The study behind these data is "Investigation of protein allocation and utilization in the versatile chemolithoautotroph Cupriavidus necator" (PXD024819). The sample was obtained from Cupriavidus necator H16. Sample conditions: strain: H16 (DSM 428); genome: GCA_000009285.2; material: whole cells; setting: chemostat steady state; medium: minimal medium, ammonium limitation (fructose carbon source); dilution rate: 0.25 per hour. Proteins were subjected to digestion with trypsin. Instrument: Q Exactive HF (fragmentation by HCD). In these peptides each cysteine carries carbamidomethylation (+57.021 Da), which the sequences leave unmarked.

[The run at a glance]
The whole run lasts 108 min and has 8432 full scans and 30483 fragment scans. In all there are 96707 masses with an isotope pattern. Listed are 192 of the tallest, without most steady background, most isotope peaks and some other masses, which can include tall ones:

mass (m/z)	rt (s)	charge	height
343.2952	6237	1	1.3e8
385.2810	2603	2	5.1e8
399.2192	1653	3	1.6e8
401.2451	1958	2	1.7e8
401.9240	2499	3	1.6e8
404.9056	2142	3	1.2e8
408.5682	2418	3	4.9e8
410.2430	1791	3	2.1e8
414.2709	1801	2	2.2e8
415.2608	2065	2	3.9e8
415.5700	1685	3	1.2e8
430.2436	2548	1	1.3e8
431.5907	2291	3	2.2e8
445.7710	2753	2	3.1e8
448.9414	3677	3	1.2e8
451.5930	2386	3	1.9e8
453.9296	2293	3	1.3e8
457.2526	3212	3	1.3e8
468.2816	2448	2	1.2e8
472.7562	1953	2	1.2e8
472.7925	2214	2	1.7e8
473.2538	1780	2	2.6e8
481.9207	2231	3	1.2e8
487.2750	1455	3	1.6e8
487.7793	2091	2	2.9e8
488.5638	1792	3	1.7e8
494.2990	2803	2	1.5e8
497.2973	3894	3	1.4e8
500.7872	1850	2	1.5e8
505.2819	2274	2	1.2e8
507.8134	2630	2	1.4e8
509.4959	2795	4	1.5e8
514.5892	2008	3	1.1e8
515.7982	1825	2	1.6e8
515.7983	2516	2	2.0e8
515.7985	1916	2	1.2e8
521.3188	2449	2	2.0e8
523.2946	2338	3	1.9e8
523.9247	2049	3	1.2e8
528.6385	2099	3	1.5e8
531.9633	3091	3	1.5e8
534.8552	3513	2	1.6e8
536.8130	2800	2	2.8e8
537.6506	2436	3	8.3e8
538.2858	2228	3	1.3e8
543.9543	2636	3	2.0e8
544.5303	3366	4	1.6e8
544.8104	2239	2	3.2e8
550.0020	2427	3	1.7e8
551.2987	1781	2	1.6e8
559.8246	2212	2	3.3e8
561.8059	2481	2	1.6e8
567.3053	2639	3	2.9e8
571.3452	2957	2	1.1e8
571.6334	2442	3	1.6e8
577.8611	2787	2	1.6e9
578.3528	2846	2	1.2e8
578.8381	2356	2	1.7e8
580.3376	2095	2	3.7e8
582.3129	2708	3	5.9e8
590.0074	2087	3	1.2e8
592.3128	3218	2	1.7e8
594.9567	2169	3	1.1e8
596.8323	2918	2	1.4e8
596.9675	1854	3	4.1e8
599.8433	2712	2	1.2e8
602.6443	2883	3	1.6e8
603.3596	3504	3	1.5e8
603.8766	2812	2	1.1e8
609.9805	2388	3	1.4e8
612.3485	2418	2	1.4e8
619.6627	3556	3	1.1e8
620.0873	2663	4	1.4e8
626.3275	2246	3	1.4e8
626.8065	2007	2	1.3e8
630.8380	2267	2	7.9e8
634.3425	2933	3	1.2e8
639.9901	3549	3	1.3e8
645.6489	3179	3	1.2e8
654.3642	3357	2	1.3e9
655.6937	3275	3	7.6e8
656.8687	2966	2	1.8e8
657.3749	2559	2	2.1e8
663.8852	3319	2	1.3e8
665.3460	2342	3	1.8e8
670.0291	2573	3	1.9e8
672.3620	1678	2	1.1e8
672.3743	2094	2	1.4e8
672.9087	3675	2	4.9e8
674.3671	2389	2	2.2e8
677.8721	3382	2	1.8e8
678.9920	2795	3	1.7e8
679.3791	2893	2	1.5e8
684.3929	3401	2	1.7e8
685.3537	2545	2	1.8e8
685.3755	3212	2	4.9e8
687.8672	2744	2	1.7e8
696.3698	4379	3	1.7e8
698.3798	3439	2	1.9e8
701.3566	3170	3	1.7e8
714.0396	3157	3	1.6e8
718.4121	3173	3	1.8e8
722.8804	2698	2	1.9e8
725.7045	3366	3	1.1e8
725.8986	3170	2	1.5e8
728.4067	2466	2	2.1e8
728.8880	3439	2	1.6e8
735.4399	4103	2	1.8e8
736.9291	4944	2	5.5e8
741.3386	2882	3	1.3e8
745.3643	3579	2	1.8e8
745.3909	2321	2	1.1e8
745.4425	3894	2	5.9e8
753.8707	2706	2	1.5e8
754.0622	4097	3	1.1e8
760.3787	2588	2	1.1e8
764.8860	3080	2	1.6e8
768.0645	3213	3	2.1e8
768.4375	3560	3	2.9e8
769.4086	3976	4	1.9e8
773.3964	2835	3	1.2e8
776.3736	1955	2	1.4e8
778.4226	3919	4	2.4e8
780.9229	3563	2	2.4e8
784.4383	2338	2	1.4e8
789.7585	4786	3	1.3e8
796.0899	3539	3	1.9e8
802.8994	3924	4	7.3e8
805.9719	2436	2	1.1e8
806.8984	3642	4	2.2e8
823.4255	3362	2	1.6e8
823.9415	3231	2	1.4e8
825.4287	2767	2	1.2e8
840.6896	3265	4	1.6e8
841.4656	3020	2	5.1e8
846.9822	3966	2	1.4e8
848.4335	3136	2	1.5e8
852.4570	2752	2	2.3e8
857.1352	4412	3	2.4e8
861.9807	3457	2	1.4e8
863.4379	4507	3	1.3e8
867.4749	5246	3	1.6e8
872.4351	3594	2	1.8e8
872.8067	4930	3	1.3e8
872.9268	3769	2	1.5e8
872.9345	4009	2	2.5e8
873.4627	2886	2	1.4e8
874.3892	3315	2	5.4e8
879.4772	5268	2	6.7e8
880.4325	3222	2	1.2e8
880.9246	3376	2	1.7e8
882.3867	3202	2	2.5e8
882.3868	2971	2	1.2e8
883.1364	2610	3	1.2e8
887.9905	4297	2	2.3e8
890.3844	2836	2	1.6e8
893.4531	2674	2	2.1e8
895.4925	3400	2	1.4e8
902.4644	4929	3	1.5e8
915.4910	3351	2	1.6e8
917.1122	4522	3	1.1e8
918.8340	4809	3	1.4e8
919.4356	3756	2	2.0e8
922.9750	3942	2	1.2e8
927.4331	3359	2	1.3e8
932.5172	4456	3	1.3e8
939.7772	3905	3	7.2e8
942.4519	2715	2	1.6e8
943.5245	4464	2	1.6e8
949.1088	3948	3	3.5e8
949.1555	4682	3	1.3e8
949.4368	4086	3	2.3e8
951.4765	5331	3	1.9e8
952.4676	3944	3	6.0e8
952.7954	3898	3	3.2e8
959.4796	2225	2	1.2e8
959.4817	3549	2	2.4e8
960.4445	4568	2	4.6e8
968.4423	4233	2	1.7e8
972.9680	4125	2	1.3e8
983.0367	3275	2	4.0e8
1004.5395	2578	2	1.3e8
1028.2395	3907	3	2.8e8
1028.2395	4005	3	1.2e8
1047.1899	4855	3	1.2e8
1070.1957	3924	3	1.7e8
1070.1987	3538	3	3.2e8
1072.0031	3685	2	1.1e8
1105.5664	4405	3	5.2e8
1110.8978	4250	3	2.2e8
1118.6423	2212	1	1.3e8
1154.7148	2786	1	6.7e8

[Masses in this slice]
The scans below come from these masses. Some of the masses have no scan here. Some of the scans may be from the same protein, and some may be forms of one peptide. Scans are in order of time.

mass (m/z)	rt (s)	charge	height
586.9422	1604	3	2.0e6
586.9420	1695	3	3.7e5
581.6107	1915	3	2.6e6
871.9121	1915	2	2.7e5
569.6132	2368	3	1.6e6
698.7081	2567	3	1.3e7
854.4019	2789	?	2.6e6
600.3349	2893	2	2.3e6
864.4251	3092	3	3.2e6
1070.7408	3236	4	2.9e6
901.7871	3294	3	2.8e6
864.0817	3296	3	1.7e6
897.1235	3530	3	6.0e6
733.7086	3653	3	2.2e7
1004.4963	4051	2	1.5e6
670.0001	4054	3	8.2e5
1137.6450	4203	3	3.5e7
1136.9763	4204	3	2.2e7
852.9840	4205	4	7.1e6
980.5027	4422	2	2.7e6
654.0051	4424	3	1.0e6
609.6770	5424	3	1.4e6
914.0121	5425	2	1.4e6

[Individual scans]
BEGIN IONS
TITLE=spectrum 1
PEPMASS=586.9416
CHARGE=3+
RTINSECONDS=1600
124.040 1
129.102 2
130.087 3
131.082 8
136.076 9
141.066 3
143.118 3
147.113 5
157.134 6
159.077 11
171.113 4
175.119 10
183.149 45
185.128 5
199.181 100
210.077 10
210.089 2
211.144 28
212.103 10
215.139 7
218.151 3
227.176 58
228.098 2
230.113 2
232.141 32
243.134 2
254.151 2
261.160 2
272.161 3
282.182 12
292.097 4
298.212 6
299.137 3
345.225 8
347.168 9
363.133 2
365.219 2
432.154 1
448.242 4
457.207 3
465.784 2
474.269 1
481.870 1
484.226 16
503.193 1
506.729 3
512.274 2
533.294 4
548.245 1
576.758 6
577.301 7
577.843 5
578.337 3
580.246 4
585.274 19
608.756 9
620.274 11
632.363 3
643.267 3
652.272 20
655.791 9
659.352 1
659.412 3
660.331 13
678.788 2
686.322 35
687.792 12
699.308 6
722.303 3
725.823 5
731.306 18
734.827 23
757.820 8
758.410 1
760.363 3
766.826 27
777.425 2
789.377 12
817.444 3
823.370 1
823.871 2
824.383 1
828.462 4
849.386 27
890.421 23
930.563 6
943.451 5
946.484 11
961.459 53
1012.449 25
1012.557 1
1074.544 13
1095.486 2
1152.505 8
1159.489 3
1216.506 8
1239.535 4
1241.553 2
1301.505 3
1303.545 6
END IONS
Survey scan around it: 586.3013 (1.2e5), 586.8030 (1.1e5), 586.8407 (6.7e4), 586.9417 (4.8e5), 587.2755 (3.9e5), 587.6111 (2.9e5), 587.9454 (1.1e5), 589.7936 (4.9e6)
Proposed peptide: LLASASGM[Oxidation]YYTTHDGR - almost certain, 99%
From: Aspartate aminotransferase family protein (aptA, Q0KEZ8)
Ions assigned:
| m/z | ion |
|---|---|
| 131.08 | internal-AS-CO |
| 136.08 | Imm-Y |
| 141.07 | internal-AS-H2O |
| 157.13 | internal-LA-CO |
| 159.08 | internal-AS |
| 175.12 | y1 |
| 185.13 | internal-LA |
| 199.18 | a2 |
| 212.10 | internal-ASA-H2O |
| 227.18 | b2 |
| 230.11 | internal-ASA |
| 232.14 | y2 |
| 254.15 | internal-LAS-H2O |
| 272.16 | internal-LAS |
| 292.10 | internal-SGM[Oxidation] |
| 298.21 | b3 |
| 347.17 | y3 |
| 363.13 | internal-ASGM[Oxidation] |
| 484.23 | y4 |
| 506.73 | y8++ |
| 548.25 | y9-CH4SO++ |
| 576.76 | y10-CH4SO++ |
| 580.25 | y9++ |
| 585.27 | y5 |
| 608.76 | y10++ |
| 620.27 | y11-CH4SO++ |
| 643.27 | y11-H2O++ |
| 652.27 | y11++ |
| 655.79 | y12-CH4SO++ |
| 678.79 | y12-H2O++ |
| 686.32 | y6 |
| 687.79 | y12++ |
| 699.31 | y13-CH4SO++ |
| 722.30 | y13-H2O++ |
| 731.31 | y13++ |
| 734.83 | y14-CH4SO++ |
| 757.82 | y14-H2O++ |
| 766.83 | y14++ |
| 823.37 | y15++ |
| 823.87 | y15++ 13C |
| 849.39 | y7 |
| 1012.45 | y8 |
| 1095.49 | y9-CH4SO |
| 1152.51 | y10-CH4SO |
| 1159.49 | y9 |
| 1216.51 | y10 |
| 1239.54 | y11-CH4SO |
| 1303.55 | y11 |

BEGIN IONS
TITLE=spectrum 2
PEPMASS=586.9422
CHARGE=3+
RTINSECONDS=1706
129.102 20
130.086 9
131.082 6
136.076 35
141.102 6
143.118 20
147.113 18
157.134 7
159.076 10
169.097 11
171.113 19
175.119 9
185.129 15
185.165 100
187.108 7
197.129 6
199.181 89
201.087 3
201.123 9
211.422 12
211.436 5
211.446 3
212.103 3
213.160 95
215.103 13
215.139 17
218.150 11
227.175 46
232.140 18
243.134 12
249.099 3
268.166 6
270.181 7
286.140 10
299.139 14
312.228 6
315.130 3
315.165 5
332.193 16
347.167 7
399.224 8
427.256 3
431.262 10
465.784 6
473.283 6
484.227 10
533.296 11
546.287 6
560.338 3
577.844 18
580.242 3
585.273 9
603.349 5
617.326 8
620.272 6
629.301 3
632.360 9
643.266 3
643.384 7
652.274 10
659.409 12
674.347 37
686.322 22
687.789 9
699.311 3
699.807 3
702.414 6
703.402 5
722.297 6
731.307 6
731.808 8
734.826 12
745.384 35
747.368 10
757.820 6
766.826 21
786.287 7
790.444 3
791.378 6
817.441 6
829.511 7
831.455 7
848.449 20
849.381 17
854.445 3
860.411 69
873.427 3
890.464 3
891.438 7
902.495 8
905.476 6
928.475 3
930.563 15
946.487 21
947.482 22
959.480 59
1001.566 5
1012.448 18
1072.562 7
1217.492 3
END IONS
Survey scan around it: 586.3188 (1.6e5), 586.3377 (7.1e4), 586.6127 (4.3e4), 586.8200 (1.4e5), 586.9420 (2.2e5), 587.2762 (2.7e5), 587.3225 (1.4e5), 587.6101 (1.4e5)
The same precursor as scan 1, but 2 min later. The peaks in common include scan 1's y6, y7, y8, y9++, y11++, y12++, y13++ and y14++.
Proposed peptide: LLASASGM[Oxidation]YYTTHDGR - almost certain, 99%
From: Aspartate aminotransferase family protein (aptA, Q0KEZ8)
Ions assigned:
| m/z | ion |
|---|---|
| 136.08 | Imm-Y |
| 175.12 | y1 |
| 199.18 | a2 |
| 227.18 | b2 |
| 232.14 | y2 |
| 347.17 | y3 |
| 484.23 | y4 |
| 580.24 | y9++ |
| 585.27 | y5 |
| 620.27 | y11-CH4SO++ |
| 643.27 | y11-H2O++ |
| 652.27 | y11++ |
| 686.32 | y6 |
| 687.79 | y12++ |
| 699.31 | y13-CH4SO++ |
| 699.81 | y13-CH4SO++ 13C |
| 722.30 | y13-H2O++ |
| 731.31 | y13++ |
| 731.81 | y13++ 13C |
| 734.83 | y14-CH4SO++ |
| 747.37 | b8 |
| 757.82 | y14-H2O++ |
| 766.83 | y14++ |
| 849.38 | y7 |
| 1012.45 | y8 |
Another precursor seems to contribute: VLVDAGADVNAK [z=2] - y1 147.11, b2 213.16, y2 218.15, b3 312.23, y3 332.19, b4 427.26, y4 431.26, y5 546.29, y6 617.33, y7 674.35, y8 745.38, y9 860.41, y10 959.48, y11 1072.56

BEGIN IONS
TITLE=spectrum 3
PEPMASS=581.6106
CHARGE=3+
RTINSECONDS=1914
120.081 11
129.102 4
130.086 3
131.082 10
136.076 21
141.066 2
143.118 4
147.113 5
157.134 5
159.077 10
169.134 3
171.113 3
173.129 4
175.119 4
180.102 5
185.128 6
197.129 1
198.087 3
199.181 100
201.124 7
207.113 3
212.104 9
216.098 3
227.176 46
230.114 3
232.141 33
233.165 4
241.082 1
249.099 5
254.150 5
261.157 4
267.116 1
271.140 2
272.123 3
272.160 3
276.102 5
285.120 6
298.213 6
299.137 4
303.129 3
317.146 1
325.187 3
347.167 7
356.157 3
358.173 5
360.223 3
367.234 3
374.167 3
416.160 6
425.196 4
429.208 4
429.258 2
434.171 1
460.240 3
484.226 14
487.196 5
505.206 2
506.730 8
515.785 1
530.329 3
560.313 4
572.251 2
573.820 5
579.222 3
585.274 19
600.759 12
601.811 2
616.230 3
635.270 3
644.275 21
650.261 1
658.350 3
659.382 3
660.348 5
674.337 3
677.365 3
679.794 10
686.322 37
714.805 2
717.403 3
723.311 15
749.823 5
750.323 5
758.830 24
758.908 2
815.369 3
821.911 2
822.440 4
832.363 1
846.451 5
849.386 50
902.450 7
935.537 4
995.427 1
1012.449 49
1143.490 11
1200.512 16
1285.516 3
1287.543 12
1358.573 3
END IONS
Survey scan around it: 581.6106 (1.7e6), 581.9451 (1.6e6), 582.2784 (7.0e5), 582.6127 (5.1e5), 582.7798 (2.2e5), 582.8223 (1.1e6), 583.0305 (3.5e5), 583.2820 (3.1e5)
Relative to scan 1, the neutral mass is about 15.99 Da lighter. Recurring here: that scan's y2, y3, y4, y5, y6, y7, y8 and y8++. Moved by the same mass, divided by the ion's charge: scan 1's y9 to 1143.49, y9++ to 572.25, y10 to 1200.51, y10++ to 600.76, y11 to 1287.54.
Proposed peptide: LLASASGMYYTTHDGR - almost certain, 99%
From: Aspartate aminotransferase family protein (aptA, Q0KEZ8)
Ions assigned:
| m/z | ion |
|---|---|
| 131.08 | internal-AS-CO |
| 136.08 | Imm-Y |
| 141.07 | internal-AS-H2O |
| 157.13 | internal-LA-CO |
| 159.08 | internal-AS |
| 175.12 | y1 |
| 185.13 | internal-LA |
| 198.09 | internal-ASG-H2O |
| 199.18 | a2 |
| 212.10 | internal-ASA-H2O |
| 216.10 | internal-ASG |
| 227.18 | b2 |
| 230.11 | internal-ASA |
| 232.14 | y2 |
| 254.15 | internal-LAS-H2O |
| 272.16 | internal-LAS |
| 276.10 | internal-SGM |
| 298.21 | b3 |
| 303.13 | internal-SASG |
| 317.15 | internal-ASAS |
| 347.17 | y3 |
| 367.23 | b4-H2O |
| 425.20 | y7++ |
| 484.23 | y4 |
| 506.73 | y8++ |
| 572.25 | y9++ |
| 585.27 | y5 |
| 600.76 | y10++ |
| 635.27 | y11-H2O++ |
| 644.28 | y11++ |
| 679.79 | y12++ |
| 686.32 | y6 |
| 723.31 | y13++ |
| 749.82 | y14-H2O++ |
| 750.32 | y14-H2O++ 13C |
| 758.83 | y14++ |
| 815.37 | y15++ |
| 832.36 | y7-NH3 |
| 849.39 | y7 |
| 995.43 | y8-NH3 |
| 1012.45 | y8 |
| 1143.49 | y9 |
| 1200.51 | y10 |
| 1287.54 | y11 |
| 1358.57 | y12 |

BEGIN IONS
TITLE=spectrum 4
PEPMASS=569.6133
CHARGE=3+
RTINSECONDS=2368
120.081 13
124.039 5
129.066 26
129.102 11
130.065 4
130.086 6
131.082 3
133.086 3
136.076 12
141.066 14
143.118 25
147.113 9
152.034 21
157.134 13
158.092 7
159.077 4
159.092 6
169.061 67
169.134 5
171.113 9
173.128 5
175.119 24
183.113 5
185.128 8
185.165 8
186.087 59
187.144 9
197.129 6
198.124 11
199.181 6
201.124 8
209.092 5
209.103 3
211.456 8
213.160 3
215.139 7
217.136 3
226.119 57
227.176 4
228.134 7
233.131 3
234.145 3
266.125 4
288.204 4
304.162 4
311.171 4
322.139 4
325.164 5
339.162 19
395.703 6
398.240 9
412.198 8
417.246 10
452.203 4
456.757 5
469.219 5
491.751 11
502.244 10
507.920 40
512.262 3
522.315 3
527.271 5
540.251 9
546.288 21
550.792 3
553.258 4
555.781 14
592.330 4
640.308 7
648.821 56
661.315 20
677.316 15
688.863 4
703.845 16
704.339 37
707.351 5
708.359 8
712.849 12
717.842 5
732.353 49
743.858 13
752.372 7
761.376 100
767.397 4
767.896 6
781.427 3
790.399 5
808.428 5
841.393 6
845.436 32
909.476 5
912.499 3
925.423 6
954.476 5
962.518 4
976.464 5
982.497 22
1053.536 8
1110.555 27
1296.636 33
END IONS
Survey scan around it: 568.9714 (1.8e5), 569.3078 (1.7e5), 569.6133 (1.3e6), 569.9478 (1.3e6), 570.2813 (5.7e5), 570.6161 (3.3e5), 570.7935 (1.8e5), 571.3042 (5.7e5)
Proposed peptide: GQPQWGAHLADELER - almost certain, 99%
From: Aspartate aminotransferase family protein (aptA, Q0KEZ8)
Ions assigned:
| m/z | ion |
|---|---|
| 129.07 | internal-GA |
| 157.13 | internal-LA-CO |
| 158.09 | a2 |
| 159.09 | Imm-W |
| 169.06 | b2-NH3 |
| 175.12 | y1 |
| 185.13 | internal-LA |
| 186.09 | b2 |
| 198.12 | internal-QP-CO |
| 209.10 | internal-AH |
| 226.12 | internal-QP |
| 266.13 | internal-GAH |
| 304.16 | y2 |
| 412.20 | internal-PQW |
| 417.25 | y3 |
| 452.20 | internal-WGAH |
| 469.22 | internal-PQWG |
| 491.75 | y8++ |
| 507.92 | y13+++ |
| 527.27 | y9++ |
| 546.29 | y4 |
| 555.78 | y10++ |
| 640.31 | y11-NH3++ |
| 648.82 | y11++ |
| 661.32 | y5 |
| 677.32 | internal-PQWGAH |
| 703.85 | y12-H2O++ |
| 704.34 | y12-NH3++ |
| 712.85 | y12++ |
| 732.35 | y6 |
| 752.37 | y13-H2O++ |
| 761.38 | y13++ |
| 845.44 | y7 |
| 982.50 | y8 |
| 1053.54 | y9 |
| 1110.56 | y10 |
| 1296.64 | y11 |

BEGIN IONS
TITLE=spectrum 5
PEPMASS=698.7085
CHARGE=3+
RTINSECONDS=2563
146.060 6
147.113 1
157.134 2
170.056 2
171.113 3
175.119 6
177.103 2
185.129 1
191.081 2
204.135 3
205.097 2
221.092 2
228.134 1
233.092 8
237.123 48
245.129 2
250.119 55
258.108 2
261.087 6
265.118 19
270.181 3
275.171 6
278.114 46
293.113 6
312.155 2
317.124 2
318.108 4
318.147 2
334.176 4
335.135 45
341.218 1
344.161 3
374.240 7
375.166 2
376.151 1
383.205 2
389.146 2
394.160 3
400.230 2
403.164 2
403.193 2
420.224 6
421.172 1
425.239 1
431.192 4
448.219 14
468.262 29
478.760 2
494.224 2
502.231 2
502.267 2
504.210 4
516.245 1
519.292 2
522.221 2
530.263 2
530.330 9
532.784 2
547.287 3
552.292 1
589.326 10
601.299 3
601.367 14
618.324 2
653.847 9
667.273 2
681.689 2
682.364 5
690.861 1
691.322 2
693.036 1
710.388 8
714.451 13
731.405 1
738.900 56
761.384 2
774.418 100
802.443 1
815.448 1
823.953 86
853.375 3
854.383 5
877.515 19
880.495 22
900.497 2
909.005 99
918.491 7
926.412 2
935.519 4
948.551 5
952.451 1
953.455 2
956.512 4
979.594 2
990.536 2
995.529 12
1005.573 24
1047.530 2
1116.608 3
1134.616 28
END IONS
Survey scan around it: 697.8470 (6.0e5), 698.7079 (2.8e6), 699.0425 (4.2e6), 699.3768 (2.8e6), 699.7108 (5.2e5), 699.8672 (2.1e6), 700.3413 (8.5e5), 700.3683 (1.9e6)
Proposed peptide: NYGLVAGIELEPRPGQPGAR - almost certain, 99%
From: Aspartate aminotransferase family protein (aptA, Q0KEZ8)
Ions assigned:
| m/z | ion |
|---|---|
| 171.11 | internal-GL |
| 175.12 | y1 |
| 221.09 | internal-YG |
| 228.13 | internal-VAG |
| 250.12 | a2 |
| 261.09 | b2-NH3 |
| 270.18 | internal-GLV |
| 278.11 | b2 |
| 317.12 | b3-H2O |
| 318.11 | b3-NH3 |
| 334.18 | internal-YGL |
| 335.14 | b3 |
| 341.22 | internal-GLVA |
| 383.21 | y4-NH3 |
| 400.23 | y4 |
| 420.22 | a4 |
| 431.19 | b4-NH3 |
| 448.22 | b4 |
| 468.26 | y9++ |
| 519.29 | a5 |
| 530.26 | b5-NH3 |
| 532.78 | y10++ |
| 547.29 | b5 |
| 589.33 | y11++ |
| 601.30 | b6-NH3 |
| 618.32 | b6 |
| 653.85 | y12++ |
| 682.36 | y7 |
| 693.04 | prec-NH3+++ |
| 710.39 | y13++ |
| 738.90 | y14++ |
| 774.42 | y15++ |
| 823.95 | y16++ |
| 880.50 | y17++ |
| 900.50 | y18-NH3++ |
| 909.01 | y18++ |
| 918.49 | y9-NH3 |
| 935.52 | y9 |
| 990.54 | y19++ |
| 1047.53 | y10-NH3 |

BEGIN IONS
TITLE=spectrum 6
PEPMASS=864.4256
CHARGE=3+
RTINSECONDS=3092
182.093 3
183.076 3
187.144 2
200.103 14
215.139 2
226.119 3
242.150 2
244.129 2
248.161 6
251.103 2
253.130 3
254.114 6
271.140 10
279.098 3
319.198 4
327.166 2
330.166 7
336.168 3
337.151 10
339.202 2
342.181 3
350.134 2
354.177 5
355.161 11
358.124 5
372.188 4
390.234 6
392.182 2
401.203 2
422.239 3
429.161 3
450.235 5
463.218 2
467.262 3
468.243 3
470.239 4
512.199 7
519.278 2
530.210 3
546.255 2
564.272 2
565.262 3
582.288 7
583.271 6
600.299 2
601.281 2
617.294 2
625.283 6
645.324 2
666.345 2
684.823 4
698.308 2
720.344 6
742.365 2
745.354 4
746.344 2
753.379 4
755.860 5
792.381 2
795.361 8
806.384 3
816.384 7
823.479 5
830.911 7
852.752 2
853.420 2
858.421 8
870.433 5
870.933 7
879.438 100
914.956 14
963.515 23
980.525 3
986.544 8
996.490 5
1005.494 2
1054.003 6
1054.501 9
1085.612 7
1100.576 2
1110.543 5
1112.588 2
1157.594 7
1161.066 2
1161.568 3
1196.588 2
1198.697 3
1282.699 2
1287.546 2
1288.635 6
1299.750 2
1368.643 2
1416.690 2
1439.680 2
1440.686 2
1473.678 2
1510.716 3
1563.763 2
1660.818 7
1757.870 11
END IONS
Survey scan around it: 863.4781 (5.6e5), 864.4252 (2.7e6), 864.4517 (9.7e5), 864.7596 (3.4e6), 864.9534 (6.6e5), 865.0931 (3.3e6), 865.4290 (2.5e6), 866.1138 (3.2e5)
Proposed peptide: QAATLDYAPPFQMGHPLSFEAATK - almost certain, 99%
From: Aspartate aminotransferase family protein (aptA, Q0KEZ8)
Ions assigned:
| m/z | ion |
|---|---|
| 182.09 | b2-H2O |
| 183.08 | b2-NH3 |
| 187.14 | internal-TL-CO |
| 200.10 | b2 |
| 215.14 | internal-TL |
| 226.12 | internal-AAT-H2O |
| 244.13 | internal-AAT |
| 248.16 | y2 |
| 251.10 | internal-DY-CO |
| 253.13 | b3-H2O |
| 254.11 | b3-NH3 |
| 271.14 | b3 |
| 279.10 | internal-DY |
| 319.20 | y3 |
| 330.17 | internal-TLD |
| 342.18 | internal-PPF |
| 350.13 | internal-DYA |
| 354.18 | b4-H2O |
| 355.16 | b4-NH3 |
| 372.19 | b4 |
| 390.23 | y4 |
| 392.18 | internal-LDY |
| 401.20 | internal-ATLD |
| 463.22 | internal-LDYA |
| 467.26 | b5-H2O |
| 468.24 | b5-NH3 |
| 470.24 | internal-PPFQ |
| 519.28 | y5 |
| 582.29 | b6-H2O |
| 583.27 | b6-NH3 |
| 600.30 | b6 |
| 601.28 | internal-PPFQM |
| 645.32 | internal-PLSFEA |
| 666.35 | y6 |
| 698.31 | internal-PFQMGH |
| 745.35 | b7-H2O |
| 753.38 | y7 |
| 816.38 | b8-H2O |
| 830.91 | y15++ |
| 858.42 | prec-H2O+++ |
| 870.43 | y16-H2O++ |
| 870.93 | y16-H2O++ 13C |
| 879.44 | y16++ |
| 914.96 | y17++ |
| 963.52 | y9 |
| 996.49 | y18++ |
| 1054.00 | y19++ |
| 1054.50 | y19++ 13C |
| 1100.58 | y10 |
| 1110.54 | y20++ |
| 1157.59 | y11 |
| 1161.07 | y21++ |
| 1161.57 | y21++ 13C |
| 1196.59 | y22++ |
| 1288.64 | y12 |
| 1416.69 | y13 |
| 1473.68 | b14-H2O |
| 1563.76 | y14 |
| 1660.82 | y15 |
| 1757.87 | y16 |

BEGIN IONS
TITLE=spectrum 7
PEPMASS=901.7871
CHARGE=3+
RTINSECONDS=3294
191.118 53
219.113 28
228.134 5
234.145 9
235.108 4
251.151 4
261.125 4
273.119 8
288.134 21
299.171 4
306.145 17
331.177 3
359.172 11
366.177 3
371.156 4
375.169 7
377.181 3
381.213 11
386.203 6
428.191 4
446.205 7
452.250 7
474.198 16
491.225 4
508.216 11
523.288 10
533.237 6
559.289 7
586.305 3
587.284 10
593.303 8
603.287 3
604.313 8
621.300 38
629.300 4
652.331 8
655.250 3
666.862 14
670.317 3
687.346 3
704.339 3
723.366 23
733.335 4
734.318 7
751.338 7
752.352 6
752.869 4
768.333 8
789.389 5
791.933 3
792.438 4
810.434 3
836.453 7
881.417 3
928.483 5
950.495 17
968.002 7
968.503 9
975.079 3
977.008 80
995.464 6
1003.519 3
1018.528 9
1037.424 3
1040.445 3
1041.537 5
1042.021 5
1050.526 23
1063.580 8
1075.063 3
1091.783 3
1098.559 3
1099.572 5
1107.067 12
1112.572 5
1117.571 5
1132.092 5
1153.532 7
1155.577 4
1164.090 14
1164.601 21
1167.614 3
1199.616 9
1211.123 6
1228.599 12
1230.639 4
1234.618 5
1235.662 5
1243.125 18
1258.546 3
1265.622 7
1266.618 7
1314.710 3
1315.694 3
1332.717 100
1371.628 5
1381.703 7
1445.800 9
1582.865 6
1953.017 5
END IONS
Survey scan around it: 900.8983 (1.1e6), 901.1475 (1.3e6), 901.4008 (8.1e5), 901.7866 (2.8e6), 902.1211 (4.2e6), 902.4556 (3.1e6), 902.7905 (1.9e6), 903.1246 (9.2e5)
Proposed peptide: AFSANLM[Oxidation]PGTDHLPATLNIAEAAFSK - almost certain, 99%
From: Aspartate aminotransferase family protein (aptA, Q0KEZ8)
Ions assigned:
| m/z | ion |
|---|---|
| 191.12 | a2 |
| 219.11 | b2 |
| 228.13 | internal-NL |
| 234.15 | y2 |
| 235.11 | internal-FS |
| 251.15 | internal-HL |
| 261.13 | internal-LM[Oxidation] |
| 273.12 | internal-SAN |
| 288.13 | b3-H2O |
| 299.17 | internal-ANL |
| 306.15 | b3 |
| 359.17 | b4-H2O |
| 366.18 | internal-DHL |
| 371.16 | internal-PGTD |
| 375.17 | internal-NLM[Oxidation] |
| 377.18 | b4 |
| 381.21 | y3 |
| 386.20 | internal-SANL |
| 446.21 | internal-ANLM[Oxidation] |
| 452.25 | y4 |
| 474.20 | b5-NH3 |
| 491.23 | b5 |
| 508.22 | internal-PGTDH |
| 523.29 | y5 |
| 587.28 | b6-NH3 |
| 604.31 | b6 |
| 621.30 | internal-PGTDHL |
| 652.33 | y6 |
| 666.86 | y13++ |
| 687.35 | b7-CH4SO |
| 723.37 | y7 |
| 733.34 | b7-H2O |
| 734.32 | b7-NH3 |
| 751.34 | b7 |
| 791.93 | y15++ |
| 792.44 | y15++ 13C |
| 836.45 | y8 |
| 928.48 | y18++ |
| 950.50 | y9 |
| 968.00 | y19-H2O++ |
| 968.50 | y19-NH3++ |
| 977.01 | y19++ |
| 1018.53 | y20-CH4SO++ |
| 1042.02 | y20-NH3++ |
| 1050.53 | y20++ |
| 1063.58 | y10 |
| 1075.06 | y21-CH4SO++ |
| 1098.56 | y21-NH3++ |
| 1107.07 | y21++ |
| 1132.09 | y22-CH4SO++ |
| 1155.58 | y22-NH3++ |
| 1164.09 | y22++ |
| 1164.60 | y22++ 13C |
| 1167.61 | y23-CH4SO++ |
| 1199.62 | y23++ |
| 1211.12 | y24-CH4SO++ |
| 1234.62 | y24-NH3++ |
| 1235.66 | y12 |
| 1243.13 | y24++ |
| 1258.55 | b12 |
| 1314.71 | y13-H2O |
| 1315.69 | y13-NH3 |
| 1332.72 | y13 |
| 1371.63 | b13 |
| 1445.80 | y14 |
| 1582.87 | y15 |
| 1953.02 | y19 |

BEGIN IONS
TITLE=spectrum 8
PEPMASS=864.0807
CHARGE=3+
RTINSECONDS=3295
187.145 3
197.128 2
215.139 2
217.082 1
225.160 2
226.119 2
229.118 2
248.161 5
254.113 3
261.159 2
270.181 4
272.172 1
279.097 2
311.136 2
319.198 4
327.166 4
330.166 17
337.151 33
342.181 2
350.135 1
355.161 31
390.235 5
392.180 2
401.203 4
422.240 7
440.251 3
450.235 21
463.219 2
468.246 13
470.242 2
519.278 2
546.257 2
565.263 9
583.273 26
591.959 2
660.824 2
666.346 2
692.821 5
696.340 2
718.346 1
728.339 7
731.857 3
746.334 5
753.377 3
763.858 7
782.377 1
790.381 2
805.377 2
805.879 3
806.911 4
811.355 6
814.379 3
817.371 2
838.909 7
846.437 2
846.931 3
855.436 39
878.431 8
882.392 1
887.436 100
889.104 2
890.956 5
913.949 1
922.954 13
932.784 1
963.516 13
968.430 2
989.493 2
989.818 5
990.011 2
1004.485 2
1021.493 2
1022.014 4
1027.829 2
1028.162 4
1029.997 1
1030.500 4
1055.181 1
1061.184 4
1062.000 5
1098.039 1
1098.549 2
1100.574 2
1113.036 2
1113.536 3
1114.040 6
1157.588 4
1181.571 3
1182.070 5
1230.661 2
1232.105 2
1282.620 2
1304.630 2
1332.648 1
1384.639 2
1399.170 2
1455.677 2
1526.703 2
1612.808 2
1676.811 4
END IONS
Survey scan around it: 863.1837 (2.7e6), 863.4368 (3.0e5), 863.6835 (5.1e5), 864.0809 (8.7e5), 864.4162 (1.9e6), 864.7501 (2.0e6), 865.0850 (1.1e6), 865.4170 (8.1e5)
Compared with scan 6, the neutral mass is about 1.03 Da lighter. Shared peaks include scan 6's y3, y4, y5, y6, y7, y9, y10 and y11.
Proposed peptide: [Gln->pyro-Glu]-QAATLDYAPPFQM[Oxidation]GHPLSFEAATK - almost certain, 99%
From: Aspartate aminotransferase family protein (aptA, Q0KEZ8)
Ions assigned:
| m/z | ion |
|---|---|
| 187.15 | internal-TL-CO |
| 197.13 | internal-TL-H2O |
| 215.14 | internal-TL |
| 226.12 | a3 |
| 229.12 | internal-LD |
| 248.16 | y2 |
| 254.11 | b3 |
| 279.10 | internal-DY |
| 319.20 | y3 |
| 327.17 | a4 |
| 330.17 | internal-TLD |
| 337.15 | b4-H2O |
| 342.18 | internal-PPF |
| 350.14 | internal-DYA |
| 355.16 | b4 |
| 390.24 | y4 |
| 392.18 | internal-LDY |
| 401.20 | internal-ATLD |
| 440.25 | a5 |
| 450.24 | b5-H2O |
| 463.22 | internal-LDYA |
| 468.25 | b5 |
| 470.24 | internal-PPFQ |
| 519.28 | y5 |
| 565.26 | b6-H2O |
| 583.27 | b6 |
| 666.35 | y6 |
| 718.35 | a7 |
| 746.33 | b7 |
| 753.38 | y7 |
| 790.38 | y14++ |
| 806.91 | y15-CH4SO++ |
| 817.37 | b8 |
| 838.91 | y15++ |
| 855.44 | y16-CH4SO++ |
| 878.43 | y16-H2O++ |
| 887.44 | y16++ |
| 890.96 | y17-CH4SO++ |
| 913.95 | y17-H2O++ |
| 922.95 | y17++ |
| 963.52 | y9 |
| 1004.49 | y18++ |
| 1030.00 | y19-CH4SO++ |
| 1030.50 | y19-CH4SO++ 13C |
| 1062.00 | y19++ |
| 1100.57 | y10 |
| 1157.59 | y11 |
| 1304.63 | y12 |
| 1612.81 | y15-CH4SO |
| 1676.81 | y15 |

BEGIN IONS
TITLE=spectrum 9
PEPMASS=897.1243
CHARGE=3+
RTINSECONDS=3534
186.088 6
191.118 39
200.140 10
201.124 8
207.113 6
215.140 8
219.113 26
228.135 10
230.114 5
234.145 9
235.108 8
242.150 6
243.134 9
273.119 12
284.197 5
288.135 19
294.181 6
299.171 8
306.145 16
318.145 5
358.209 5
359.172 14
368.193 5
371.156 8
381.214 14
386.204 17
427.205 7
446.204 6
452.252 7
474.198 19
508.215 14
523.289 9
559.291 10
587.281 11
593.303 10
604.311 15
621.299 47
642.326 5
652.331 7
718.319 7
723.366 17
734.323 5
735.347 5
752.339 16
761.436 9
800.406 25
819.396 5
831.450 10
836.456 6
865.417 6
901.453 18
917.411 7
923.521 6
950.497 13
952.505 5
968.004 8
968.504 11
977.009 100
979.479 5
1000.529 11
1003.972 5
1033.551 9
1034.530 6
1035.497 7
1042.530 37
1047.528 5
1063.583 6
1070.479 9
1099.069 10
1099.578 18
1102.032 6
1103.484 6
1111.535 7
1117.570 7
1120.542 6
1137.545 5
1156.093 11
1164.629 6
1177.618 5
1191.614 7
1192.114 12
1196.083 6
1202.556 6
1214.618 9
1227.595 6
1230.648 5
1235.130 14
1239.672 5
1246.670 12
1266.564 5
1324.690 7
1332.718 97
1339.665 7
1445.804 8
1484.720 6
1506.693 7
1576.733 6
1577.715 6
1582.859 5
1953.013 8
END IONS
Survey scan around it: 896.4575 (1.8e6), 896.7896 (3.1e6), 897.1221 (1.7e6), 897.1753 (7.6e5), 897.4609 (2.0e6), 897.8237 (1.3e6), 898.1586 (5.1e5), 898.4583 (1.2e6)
Proposed peptide: AFSANLMPGTDHLPATLNIAEAAFSK selected as M+2 - almost certain, 99%
From: Aspartate aminotransferase family protein (aptA, Q0KEZ8)
Ions assigned:
| m/z | ion |
|---|---|
| 186.09 | internal-AN |
| 191.12 | a2 |
| 200.14 | internal-NL-CO |
| 207.11 | internal-FS-CO |
| 215.14 | internal-TL |
| 219.11 | b2 |
| 228.14 | internal-NL |
| 234.15 | y2 |
| 235.11 | internal-FS |
| 273.12 | internal-SAN |
| 288.14 | b3-H2O |
| 299.17 | internal-ANL |
| 306.15 | b3 |
| 359.17 | b4-H2O |
| 371.16 | internal-PGTD |
| 381.21 | y3 |
| 386.20 | internal-SANL |
| 452.25 | y4 |
| 474.20 | b5-NH3 |
| 508.22 | internal-PGTDH |
| 523.29 | y5 |
| 587.28 | b6-NH3 |
| 604.31 | b6 |
| 621.30 | internal-PGTDHL |
| 652.33 | y6 |
| 718.32 | b7-NH3 |
| 723.37 | y7 |
| 735.35 | b7 |
| 836.46 | y8 |
| 950.50 | y9 |
| 968.00 | y19-H2O++ |
| 968.50 | y19-NH3++ |
| 977.01 | y19++ |
| 1042.53 | y20++ |
| 1063.58 | y10 |
| 1099.07 | y21++ |
| 1099.58 | y21++ 13C |
| 1156.09 | y22++ |
| 1164.63 | y11 |
| 1191.61 | y23++ |
| 1192.11 | y23++ 13C |
| 1235.13 | y24++ |
| 1332.72 | y13 |
| 1445.80 | y14 |
| 1582.86 | y15 |
| 1953.01 | y19 |

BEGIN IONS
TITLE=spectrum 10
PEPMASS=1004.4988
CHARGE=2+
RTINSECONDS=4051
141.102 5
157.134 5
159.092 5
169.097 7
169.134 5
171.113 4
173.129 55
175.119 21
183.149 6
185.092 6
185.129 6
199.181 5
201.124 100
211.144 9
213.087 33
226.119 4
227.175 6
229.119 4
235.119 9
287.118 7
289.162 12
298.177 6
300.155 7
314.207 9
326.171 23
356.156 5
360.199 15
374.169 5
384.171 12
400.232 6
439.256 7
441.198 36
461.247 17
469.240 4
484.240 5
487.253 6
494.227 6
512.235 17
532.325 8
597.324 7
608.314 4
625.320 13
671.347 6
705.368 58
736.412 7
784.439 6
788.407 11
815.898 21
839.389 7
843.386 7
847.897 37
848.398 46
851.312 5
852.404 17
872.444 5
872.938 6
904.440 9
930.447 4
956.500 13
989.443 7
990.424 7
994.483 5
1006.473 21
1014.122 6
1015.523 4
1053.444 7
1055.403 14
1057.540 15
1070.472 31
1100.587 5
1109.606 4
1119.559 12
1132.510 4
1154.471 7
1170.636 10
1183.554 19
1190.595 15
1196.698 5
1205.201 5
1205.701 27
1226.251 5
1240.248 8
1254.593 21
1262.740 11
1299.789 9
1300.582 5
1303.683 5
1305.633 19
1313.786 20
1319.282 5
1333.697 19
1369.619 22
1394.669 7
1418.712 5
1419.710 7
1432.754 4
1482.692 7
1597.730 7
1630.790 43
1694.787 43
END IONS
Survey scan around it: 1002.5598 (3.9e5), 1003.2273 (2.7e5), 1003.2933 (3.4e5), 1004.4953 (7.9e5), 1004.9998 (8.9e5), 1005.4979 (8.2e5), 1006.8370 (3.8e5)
Proposed peptide: TVIPDLDALW[Dioxidation]M[Oxidation]PFTANR - highly likely, 90%
From: Aspartate aminotransferase family protein (aptA, Q0KEZ8)
Ions assigned:
| m/z | ion |
|---|---|
| 157.13 | internal-AL-CO |
| 159.09 | Imm-W |
| 173.13 | a2 |
| 175.12 | y1 |
| 183.15 | internal-IP-CO |
| 185.09 | internal-PD-CO |
| 185.13 | internal-AL |
| 201.12 | b2 |
| 211.14 | internal-IP |
| 213.09 | internal-PD |
| 229.12 | internal-DL |
| 289.16 | y2 |
| 300.16 | internal-LDA |
| 314.21 | b3 |
| 326.17 | internal-IPD |
| 360.20 | y3 |
| 439.26 | internal-IPDL |
| 441.20 | internal-PDLD |
| 461.25 | y4 |
| 512.24 | internal-PDLDA |
| 608.31 | y5 |
| 625.32 | internal-PDLDAL |
| 705.37 | y6 |
| 788.41 | y7-CH4SO |
| 815.90 | y14-CH4SO++ |
| 839.39 | y14-NH3++ |
| 847.90 | y14++ |
| 848.40 | y14++ 13C |
| 852.40 | y7 |
| 872.44 | y15-CH4SO++ |
| 872.94 | y15-CH4SO++ 13C |
| 904.44 | y15++ |
| 1006.47 | y8-CH4SO |
| 1053.44 | y8-NH3 |
| 1070.47 | y8 |
| 1119.56 | y9-CH4SO |
| 1183.55 | y9 |
| 1190.60 | y10-CH4SO |
| 1254.59 | y10 |
| 1369.62 | y11 |
| 1418.71 | y12-CH4SO |
| 1419.71 | y12-CH4SO 13C |
| 1482.69 | y12 |
| 1597.73 | y13 |
| 1630.79 | b14-H2O |
| 1694.79 | y14 |

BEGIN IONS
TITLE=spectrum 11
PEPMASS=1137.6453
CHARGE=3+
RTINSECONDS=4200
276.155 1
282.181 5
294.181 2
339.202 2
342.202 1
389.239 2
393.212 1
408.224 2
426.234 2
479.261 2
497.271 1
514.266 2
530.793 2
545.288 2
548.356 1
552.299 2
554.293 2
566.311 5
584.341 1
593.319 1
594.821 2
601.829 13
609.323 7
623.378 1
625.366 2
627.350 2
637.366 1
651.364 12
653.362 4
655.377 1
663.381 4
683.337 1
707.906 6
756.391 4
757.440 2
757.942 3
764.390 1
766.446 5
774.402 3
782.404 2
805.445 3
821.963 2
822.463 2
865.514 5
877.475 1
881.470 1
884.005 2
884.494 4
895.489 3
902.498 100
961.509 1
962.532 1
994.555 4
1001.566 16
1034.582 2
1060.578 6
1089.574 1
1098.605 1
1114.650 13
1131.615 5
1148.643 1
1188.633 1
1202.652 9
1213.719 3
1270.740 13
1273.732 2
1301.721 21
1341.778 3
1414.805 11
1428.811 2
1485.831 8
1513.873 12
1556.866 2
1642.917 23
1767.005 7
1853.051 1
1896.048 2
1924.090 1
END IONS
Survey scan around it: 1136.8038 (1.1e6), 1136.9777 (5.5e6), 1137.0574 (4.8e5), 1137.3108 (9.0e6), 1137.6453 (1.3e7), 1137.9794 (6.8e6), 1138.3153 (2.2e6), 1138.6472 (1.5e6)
Proposed peptide: ILALHDPSNVAAVIVEPLAGSAGVLVPPVGYLEK selected as M+2 - almost certain, 99%
From: Aspartate aminotransferase family protein (aptA, Q0KEZ8)
Ions assigned:
| m/z | ion |
|---|---|
| 276.16 | y2 |
| 282.18 | internal-PLA |
| 294.18 | internal-VPP |
| 339.20 | internal-PLAG |
| 342.20 | internal-IVE |
| 389.24 | y3 |
| 426.23 | internal-PLAGS |
| 497.27 | internal-PLAGSA |
| 514.27 | internal-PPVGY |
| 530.79 | b10++ |
| 548.36 | b5 |
| 552.30 | y4 |
| 566.31 | b11++ |
| 593.32 | b12-NH3++ |
| 601.83 | b12++ |
| 609.32 | y5 |
| 627.35 | internal-PPVGYL |
| 651.36 | b13++ |
| 663.38 | b6 |
| 707.91 | b14++ |
| 757.44 | b15++ |
| 757.94 | b15++ 13C |
| 805.45 | y7 |
| 821.96 | b16++ |
| 822.46 | b16++ 13C |
| 884.01 | y18++ |
| 884.49 | y8-H2O |
| 902.50 | y8 |
| 961.51 | b9 |
| 1001.57 | y9 |
| 1034.58 | b21++ |
| 1060.58 | b10 |
| 1098.61 | b23++ |
| 1114.65 | y10 |
| 1131.62 | b11 |
| 1202.65 | b12 |
| 1213.72 | y11 |
| 1270.74 | y12 |
| 1273.73 | a13 |
| 1301.72 | b13 |
| 1341.78 | y13 |
| 1414.81 | b14 |
| 1428.81 | y14 |
| 1485.83 | y15 |
| 1513.87 | b15 |
| 1556.87 | y16 |
| 1642.92 | b16 |
| 1767.01 | y18 |
| 1853.05 | b18 |
| 1896.05 | y19 |
| 1924.09 | b19 |

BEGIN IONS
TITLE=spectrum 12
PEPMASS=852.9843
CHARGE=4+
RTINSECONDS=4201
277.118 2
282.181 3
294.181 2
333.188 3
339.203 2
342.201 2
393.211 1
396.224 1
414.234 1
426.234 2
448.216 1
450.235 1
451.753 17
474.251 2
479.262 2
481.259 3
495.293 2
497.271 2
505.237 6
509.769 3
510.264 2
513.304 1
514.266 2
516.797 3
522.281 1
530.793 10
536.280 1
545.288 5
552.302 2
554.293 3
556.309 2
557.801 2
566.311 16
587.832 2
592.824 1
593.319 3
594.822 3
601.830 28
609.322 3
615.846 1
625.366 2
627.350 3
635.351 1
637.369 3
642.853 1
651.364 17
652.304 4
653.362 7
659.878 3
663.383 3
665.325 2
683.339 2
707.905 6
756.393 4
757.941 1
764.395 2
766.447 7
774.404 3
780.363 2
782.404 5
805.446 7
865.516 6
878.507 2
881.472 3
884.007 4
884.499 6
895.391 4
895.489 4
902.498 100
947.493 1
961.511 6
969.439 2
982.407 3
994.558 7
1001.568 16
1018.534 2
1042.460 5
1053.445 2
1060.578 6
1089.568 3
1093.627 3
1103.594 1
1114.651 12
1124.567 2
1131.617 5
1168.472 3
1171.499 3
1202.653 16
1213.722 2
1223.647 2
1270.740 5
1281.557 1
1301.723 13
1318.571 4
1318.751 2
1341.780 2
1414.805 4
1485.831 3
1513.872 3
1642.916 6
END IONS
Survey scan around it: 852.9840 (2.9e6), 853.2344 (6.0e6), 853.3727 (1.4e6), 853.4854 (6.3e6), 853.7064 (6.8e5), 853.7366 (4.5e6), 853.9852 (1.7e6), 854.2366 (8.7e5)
Proposed peptide: ILALHDPSNVAAVIVEPLAGSAGVLVPPVGYLEK - almost certain, 99%
From: Aspartate aminotransferase family protein (aptA, Q0KEZ8)
Ions assigned:
| m/z | ion |
|---|---|
| 282.18 | internal-PLA |
| 294.18 | internal-VPP |
| 339.20 | internal-PLAG |
| 342.20 | internal-IVE |
| 426.23 | internal-PLAGS |
| 451.75 | y8++ |
| 481.26 | b9++ |
| 497.27 | internal-PLAGSA |
| 514.27 | internal-PPVGY |
| 522.28 | b10-NH3++ |
| 530.79 | b10++ |
| 552.30 | y4 |
| 557.80 | b11-NH3++ |
| 566.31 | b11++ |
| 592.82 | b12-H2O++ |
| 593.32 | b12-NH3++ |
| 601.83 | b12++ |
| 609.32 | y5 |
| 627.35 | internal-PPVGYL |
| 642.85 | b13-NH3++ |
| 651.36 | b13++ |
| 663.38 | b6 |
| 707.91 | b14++ |
| 805.45 | y7 |
| 884.01 | y18++ |
| 902.50 | y8 |
| 961.51 | b9 |
| 1001.57 | y9 |
| 1060.58 | b10 |
| 1114.65 | y10 |
| 1131.62 | b11 |
| 1202.65 | b12 |
| 1213.72 | y11 |
| 1270.74 | y12 |
| 1301.72 | b13 |
| 1341.78 | y13 |
| 1414.81 | b14 |
| 1485.83 | y15 |
| 1513.87 | b15 |
| 1642.92 | b16 |

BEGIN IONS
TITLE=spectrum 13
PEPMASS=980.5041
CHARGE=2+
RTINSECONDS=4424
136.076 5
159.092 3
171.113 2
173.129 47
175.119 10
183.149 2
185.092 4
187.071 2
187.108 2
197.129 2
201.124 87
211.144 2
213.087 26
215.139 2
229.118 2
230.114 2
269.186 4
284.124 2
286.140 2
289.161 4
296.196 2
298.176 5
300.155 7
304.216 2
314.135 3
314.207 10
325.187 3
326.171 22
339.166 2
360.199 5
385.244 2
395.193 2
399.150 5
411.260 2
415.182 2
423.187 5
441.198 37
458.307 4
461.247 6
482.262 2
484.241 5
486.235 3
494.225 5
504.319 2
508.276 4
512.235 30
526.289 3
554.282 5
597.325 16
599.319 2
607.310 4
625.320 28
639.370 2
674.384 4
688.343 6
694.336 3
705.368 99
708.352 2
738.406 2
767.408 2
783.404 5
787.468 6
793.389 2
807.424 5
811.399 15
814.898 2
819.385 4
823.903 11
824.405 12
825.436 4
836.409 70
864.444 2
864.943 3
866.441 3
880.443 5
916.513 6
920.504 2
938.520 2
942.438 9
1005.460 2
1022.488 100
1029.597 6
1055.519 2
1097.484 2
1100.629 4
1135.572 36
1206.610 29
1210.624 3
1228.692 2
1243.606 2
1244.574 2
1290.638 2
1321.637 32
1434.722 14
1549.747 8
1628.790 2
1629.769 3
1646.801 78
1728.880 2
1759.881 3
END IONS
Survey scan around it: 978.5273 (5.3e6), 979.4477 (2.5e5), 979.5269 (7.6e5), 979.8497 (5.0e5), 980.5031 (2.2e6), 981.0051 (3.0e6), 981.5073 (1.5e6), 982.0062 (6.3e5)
Against scan 10, this peptide measures about 47.99 Da lighter. The peaks in common include that scan's b2, b3, y1, y2, y3, y4 and y6. Shifted by that mass: that scan's y8 to 1022.49, y9 to 1135.57, y10 to 1206.61, y11 to 1321.64, y12 to 1434.72.
Proposed peptide: TVIPDLDALWMPFTANR - almost certain, 99%
From: Aspartate aminotransferase family protein (aptA, Q0KEZ8)
Ions assigned:
| m/z | ion |
|---|---|
| 159.09 | Imm-W |
| 173.13 | a2 |
| 175.12 | y1 |
| 183.15 | internal-IP-CO |
| 185.09 | internal-PD-CO |
| 187.07 | internal-DA |
| 201.12 | b2 |
| 211.14 | internal-IP |
| 213.09 | internal-PD |
| 229.12 | internal-DL |
| 289.16 | y2 |
| 296.20 | b3-H2O |
| 300.16 | internal-LDA |
| 314.21 | b3 |
| 326.17 | internal-IPD |
| 360.20 | y3 |
| 411.26 | b4 |
| 415.18 | internal-WMP |
| 441.20 | internal-PDLD |
| 461.25 | y4 |
| 486.24 | internal-DALW |
| 508.28 | b5-H2O |
| 512.24 | internal-PDLDA |
| 526.29 | b5 |
| 625.32 | internal-PDLDAL |
| 639.37 | b6 |
| 688.34 | y6-NH3 |
| 705.37 | y6 |
| 807.42 | b8-H2O |
| 814.90 | y14-H2O++ |
| 819.39 | y7-NH3 |
| 823.90 | y14++ |
| 824.41 | y14++ 13C |
| 825.44 | b8 |
| 836.41 | y7 |
| 880.44 | y15++ |
| 920.50 | b9-H2O |
| 938.52 | b9 |
| 1005.46 | y8-NH3 |
| 1022.49 | y8 |
| 1135.57 | y9 |
| 1206.61 | y10 |
| 1321.64 | y11 |
| 1434.72 | y12 |
| 1549.75 | y13 |
| 1628.79 | y14-H2O |
| 1629.77 | y14-NH3 |
| 1646.80 | y14 |
| 1759.88 | y15 |

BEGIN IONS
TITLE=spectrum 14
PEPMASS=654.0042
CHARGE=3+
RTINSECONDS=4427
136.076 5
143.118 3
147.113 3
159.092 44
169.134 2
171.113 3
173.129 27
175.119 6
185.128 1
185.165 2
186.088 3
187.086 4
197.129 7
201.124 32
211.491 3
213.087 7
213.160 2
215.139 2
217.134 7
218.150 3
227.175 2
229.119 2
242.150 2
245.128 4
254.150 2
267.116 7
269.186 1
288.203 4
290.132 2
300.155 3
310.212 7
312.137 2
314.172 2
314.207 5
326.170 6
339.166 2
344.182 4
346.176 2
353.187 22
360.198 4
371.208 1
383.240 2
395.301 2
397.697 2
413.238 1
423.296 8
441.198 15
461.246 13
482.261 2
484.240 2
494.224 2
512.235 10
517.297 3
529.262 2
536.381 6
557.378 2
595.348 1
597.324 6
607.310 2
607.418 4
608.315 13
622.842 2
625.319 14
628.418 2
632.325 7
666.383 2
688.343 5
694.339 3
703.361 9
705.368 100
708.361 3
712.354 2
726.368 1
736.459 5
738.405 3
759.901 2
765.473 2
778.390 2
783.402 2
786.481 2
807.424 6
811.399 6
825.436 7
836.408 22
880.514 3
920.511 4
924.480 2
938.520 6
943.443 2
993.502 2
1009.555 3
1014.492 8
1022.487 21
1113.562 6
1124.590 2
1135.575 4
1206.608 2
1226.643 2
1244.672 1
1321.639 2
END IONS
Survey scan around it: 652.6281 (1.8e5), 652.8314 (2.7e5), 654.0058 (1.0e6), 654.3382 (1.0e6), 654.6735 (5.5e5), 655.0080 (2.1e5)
The same neutral mass as scan 13, in a different charge state and at about the same time. The peaks in common include scan 13's y3, y4, y6, y7, y8, y9, y10 and y11.
Proposed peptide: TVIPDLDALWMPFTANR - almost certain, 99%
From: Aspartate aminotransferase family protein (aptA, Q0KEZ8)
Ions assigned:
| m/z | ion |
|---|---|
| 159.09 | Imm-W |
| 173.13 | a2 |
| 175.12 | y1 |
| 185.13 | internal-AL |
| 185.17 | internal-VI-CO |
| 186.09 | internal-AN |
| 201.12 | b2 |
| 213.09 | internal-PD |
| 213.16 | internal-VI |
| 217.13 | internal-PF-CO |
| 229.12 | internal-DL |
| 245.13 | internal-PF |
| 300.16 | internal-LDA |
| 310.21 | internal-VIP |
| 314.21 | b3 |
| 326.17 | internal-IPD |
| 344.18 | y6-H2O++ |
| 346.18 | internal-PFT |
| 353.19 | y6++ |
| 360.20 | y3 |
| 371.21 | internal-ALW |
| 413.24 | internal-LDAL |
| 441.20 | internal-PDLD |
| 461.25 | y4 |
| 512.24 | internal-PDLDA |
| 608.32 | y5 |
| 625.32 | internal-PDLDAL |
| 688.34 | y6-NH3 |
| 705.37 | y6 |
| 807.42 | b8-H2O |
| 825.44 | b8 |
| 836.41 | y7 |
| 920.51 | b9-H2O |
| 938.52 | b9 |
| 1022.49 | y8 |
| 1124.59 | b10 |
| 1135.58 | y9 |
| 1206.61 | y10 |
| 1321.64 | y11 |

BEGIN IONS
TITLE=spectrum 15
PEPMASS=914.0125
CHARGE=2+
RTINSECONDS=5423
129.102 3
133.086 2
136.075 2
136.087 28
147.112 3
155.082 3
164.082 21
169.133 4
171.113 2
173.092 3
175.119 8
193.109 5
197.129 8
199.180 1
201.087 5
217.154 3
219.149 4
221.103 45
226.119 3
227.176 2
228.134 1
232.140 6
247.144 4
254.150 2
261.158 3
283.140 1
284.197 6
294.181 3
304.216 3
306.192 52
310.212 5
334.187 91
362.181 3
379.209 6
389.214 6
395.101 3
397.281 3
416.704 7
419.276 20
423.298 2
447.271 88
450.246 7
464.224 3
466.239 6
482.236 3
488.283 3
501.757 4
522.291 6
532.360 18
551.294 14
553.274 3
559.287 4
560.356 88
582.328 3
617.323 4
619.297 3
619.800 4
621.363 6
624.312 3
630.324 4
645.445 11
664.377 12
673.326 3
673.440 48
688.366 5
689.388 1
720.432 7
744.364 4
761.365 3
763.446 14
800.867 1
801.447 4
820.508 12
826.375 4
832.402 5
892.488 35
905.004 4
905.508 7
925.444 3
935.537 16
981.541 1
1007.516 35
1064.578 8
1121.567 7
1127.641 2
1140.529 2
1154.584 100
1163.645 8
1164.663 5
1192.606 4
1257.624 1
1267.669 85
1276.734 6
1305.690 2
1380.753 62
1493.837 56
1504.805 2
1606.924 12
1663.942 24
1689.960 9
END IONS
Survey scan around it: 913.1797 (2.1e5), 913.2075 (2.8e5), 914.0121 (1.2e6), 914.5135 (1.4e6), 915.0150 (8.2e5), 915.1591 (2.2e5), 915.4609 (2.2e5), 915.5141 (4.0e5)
Proposed peptide: [Delta:H(2)C(2)]-HGILLIFDEVITAFGR - highly likely, 90%
From: Aspartate aminotransferase family protein (aptA, Q0KEZ8)
Ions assigned:
| m/z | ion |
|---|---|
| 136.09 | a1 |
| 155.08 | internal-TA-H2O |
| 164.08 | b1 |
| 171.11 | internal-GI |
| 173.09 | internal-TA |
| 175.12 | y1 |
| 193.11 | a2 |
| 199.18 | internal-IL-CO |
| 221.10 | b2 |
| 227.18 | internal-IL |
| 232.14 | y2 |
| 261.16 | internal-IF |
| 284.20 | internal-GIL |
| 306.19 | a3 |
| 334.19 | b3 |
| 362.18 | y3-NH3 |
| 379.21 | y3 |
| 397.28 | internal-GILL |
| 419.28 | a4 |
| 447.27 | b4 |
| 450.25 | y4 |
| 532.36 | a5 |
| 551.29 | y5 |
| 560.36 | b5 |
| 582.33 | b10++ |
| 645.45 | a6 |
| 664.38 | y6 |
| 673.44 | b6 |
| 689.39 | b12++ |
| 763.45 | y7 |
| 820.51 | b7 |
| 892.49 | y8 |
| 905.00 | prec-H2O++ |
| 905.51 | prec-H2O++ 13C |
| 935.54 | b8 |
| 1007.52 | y9 |
| 1064.58 | b9 |
| 1154.58 | y10 |
| 1163.65 | b10 |
| 1267.67 | y11 |
| 1276.73 | b11 |
| 1380.75 | y12 |
| 1493.84 | y13 |
| 1606.92 | y14 |
| 1663.94 | y15 |

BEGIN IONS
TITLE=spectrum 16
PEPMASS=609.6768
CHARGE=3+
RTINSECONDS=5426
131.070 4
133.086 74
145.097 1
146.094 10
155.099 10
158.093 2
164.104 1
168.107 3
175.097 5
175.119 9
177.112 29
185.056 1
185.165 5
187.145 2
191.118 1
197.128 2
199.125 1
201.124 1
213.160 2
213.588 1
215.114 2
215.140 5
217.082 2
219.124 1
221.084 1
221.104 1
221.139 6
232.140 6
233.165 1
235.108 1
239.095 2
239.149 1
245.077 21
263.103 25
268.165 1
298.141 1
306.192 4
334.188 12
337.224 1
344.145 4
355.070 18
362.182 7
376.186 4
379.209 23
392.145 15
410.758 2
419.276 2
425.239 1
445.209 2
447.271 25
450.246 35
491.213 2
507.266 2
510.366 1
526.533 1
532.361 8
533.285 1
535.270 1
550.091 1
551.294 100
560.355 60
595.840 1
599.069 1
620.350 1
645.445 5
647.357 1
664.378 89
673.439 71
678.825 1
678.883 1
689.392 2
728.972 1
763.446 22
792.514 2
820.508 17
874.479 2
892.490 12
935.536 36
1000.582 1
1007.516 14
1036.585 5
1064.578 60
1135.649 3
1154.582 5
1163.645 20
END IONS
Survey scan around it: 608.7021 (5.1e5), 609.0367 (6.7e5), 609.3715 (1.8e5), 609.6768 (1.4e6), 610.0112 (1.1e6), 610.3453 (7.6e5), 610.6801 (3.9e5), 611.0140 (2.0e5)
The same neutral mass as scan 15, in a different charge state and at about the same time. Shared peaks include that scan's y3, y4, y5, y6, y7, y8, y9 and y10.
Proposed peptide: [Delta:H(2)C(2)]-HGILLIFDEVITAFGR - more likely than not, 75%
From: Aspartate aminotransferase family protein (aptA, Q0KEZ8), if the peptide is right
Ions assigned:
| m/z | ion |
|---|---|
| 158.09 | y1-NH3 |
| 175.12 | y1 |
| 185.17 | internal-VI-CO |
| 187.15 | internal-IT-CO |
| 197.13 | internal-IT-H2O |
| 213.16 | internal-VI |
| 215.11 | y2-NH3 |
| 215.14 | internal-IT |
| 217.08 | internal-DE-CO |
| 221.10 | b2 |
| 232.14 | y2 |
| 235.11 | internal-FD-CO |
| 245.08 | internal-DE |
| 263.10 | internal-FD |
| 306.19 | a3 |
| 334.19 | b3 |
| 337.22 | b6++ |
| 344.15 | internal-DEV |
| 362.18 | y3-NH3 |
| 376.19 | internal-IFD |
| 379.21 | y3 |
| 392.15 | internal-FDE |
| 410.76 | b7++ |
| 419.28 | a4 |
| 447.27 | b4 |
| 450.25 | y4 |
| 491.21 | internal-FDEV |
| 532.36 | a5 |
| 533.29 | y5-H2O |
| 551.29 | y5 |
| 560.36 | b5 |
| 645.45 | a6 |
| 647.36 | y6-NH3 |
| 664.38 | y6 |
| 673.44 | b6 |
| 689.39 | b12++ |
| 763.45 | y7 |
| 792.51 | a7 |
| 820.51 | b7 |
| 874.48 | y8-H2O |
| 892.49 | y8 |
| 935.54 | b8 |
| 1007.52 | y9 |
| 1036.59 | a9 |
| 1064.58 | b9 |
| 1135.65 | a10 |
| 1154.58 | y10 |
| 1163.65 | b10 |

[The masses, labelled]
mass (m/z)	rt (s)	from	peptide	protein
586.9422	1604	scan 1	LLASASGM[Oxidation]YYTTHDGR	aptA
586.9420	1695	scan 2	LLASASGM[Oxidation]YYTTHDGR	aptA
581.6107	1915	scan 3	LLASASGMYYTTHDGR	aptA
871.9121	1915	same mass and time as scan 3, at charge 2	LLASASGMYYTTHDGR	aptA
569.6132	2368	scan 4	GQPQWGAHLADELER	aptA
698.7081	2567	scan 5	NYGLVAGIELEPRPGQPGAR	aptA
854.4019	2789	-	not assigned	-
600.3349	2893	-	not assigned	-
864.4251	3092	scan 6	QAATLDYAPPFQMGHPLSFEAATK	aptA
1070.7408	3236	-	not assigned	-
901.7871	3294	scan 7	AFSANLM[Oxidation]PGTDHLPATLNIAEAAFSK	aptA
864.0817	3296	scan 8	[Gln->pyro-Glu]-QAATLDYAPPFQM[Oxidation]GHPLSFEAATK	aptA
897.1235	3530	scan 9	AFSANLMPGTDHLPATLNIAEAAFSK selected as M+2	aptA
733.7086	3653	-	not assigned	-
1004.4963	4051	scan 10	TVIPDLDALW[Dioxidation]M[Oxidation]PFTANR	aptA
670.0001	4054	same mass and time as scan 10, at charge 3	TVIPDLDALW[Dioxidation]M[Oxidation]PFTANR	aptA
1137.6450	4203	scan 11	ILALHDPSNVAAVIVEPLAGSAGVLVPPVGYLEK selected as M+2	aptA
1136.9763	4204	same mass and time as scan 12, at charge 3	ILALHDPSNVAAVIVEPLAGSAGVLVPPVGYLEK	aptA
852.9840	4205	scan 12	ILALHDPSNVAAVIVEPLAGSAGVLVPPVGYLEK	aptA
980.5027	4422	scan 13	TVIPDLDALWMPFTANR	aptA
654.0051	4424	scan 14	TVIPDLDALWMPFTANR	aptA
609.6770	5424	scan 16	[Delta:H(2)C(2)]-HGILLIFDEVITAFGR (uncertain)	aptA, if the peptide is right
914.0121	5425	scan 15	[Delta:H(2)C(2)]-HGILLIFDEVITAFGR	aptA

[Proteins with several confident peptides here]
- Scans 1, 2, 3, 4, 5, 6, 7, 8, 9, 10, 11, 12, 13, 14 and 15: 8 peptides of Aspartate aminotransferase family protein (aptA, Q0KEZ8). These scans cover residues 6-22, 30-45, 73-96, 166-240, 248-263 and 374-393 of its 443 residues. Scan 16 may belong here too.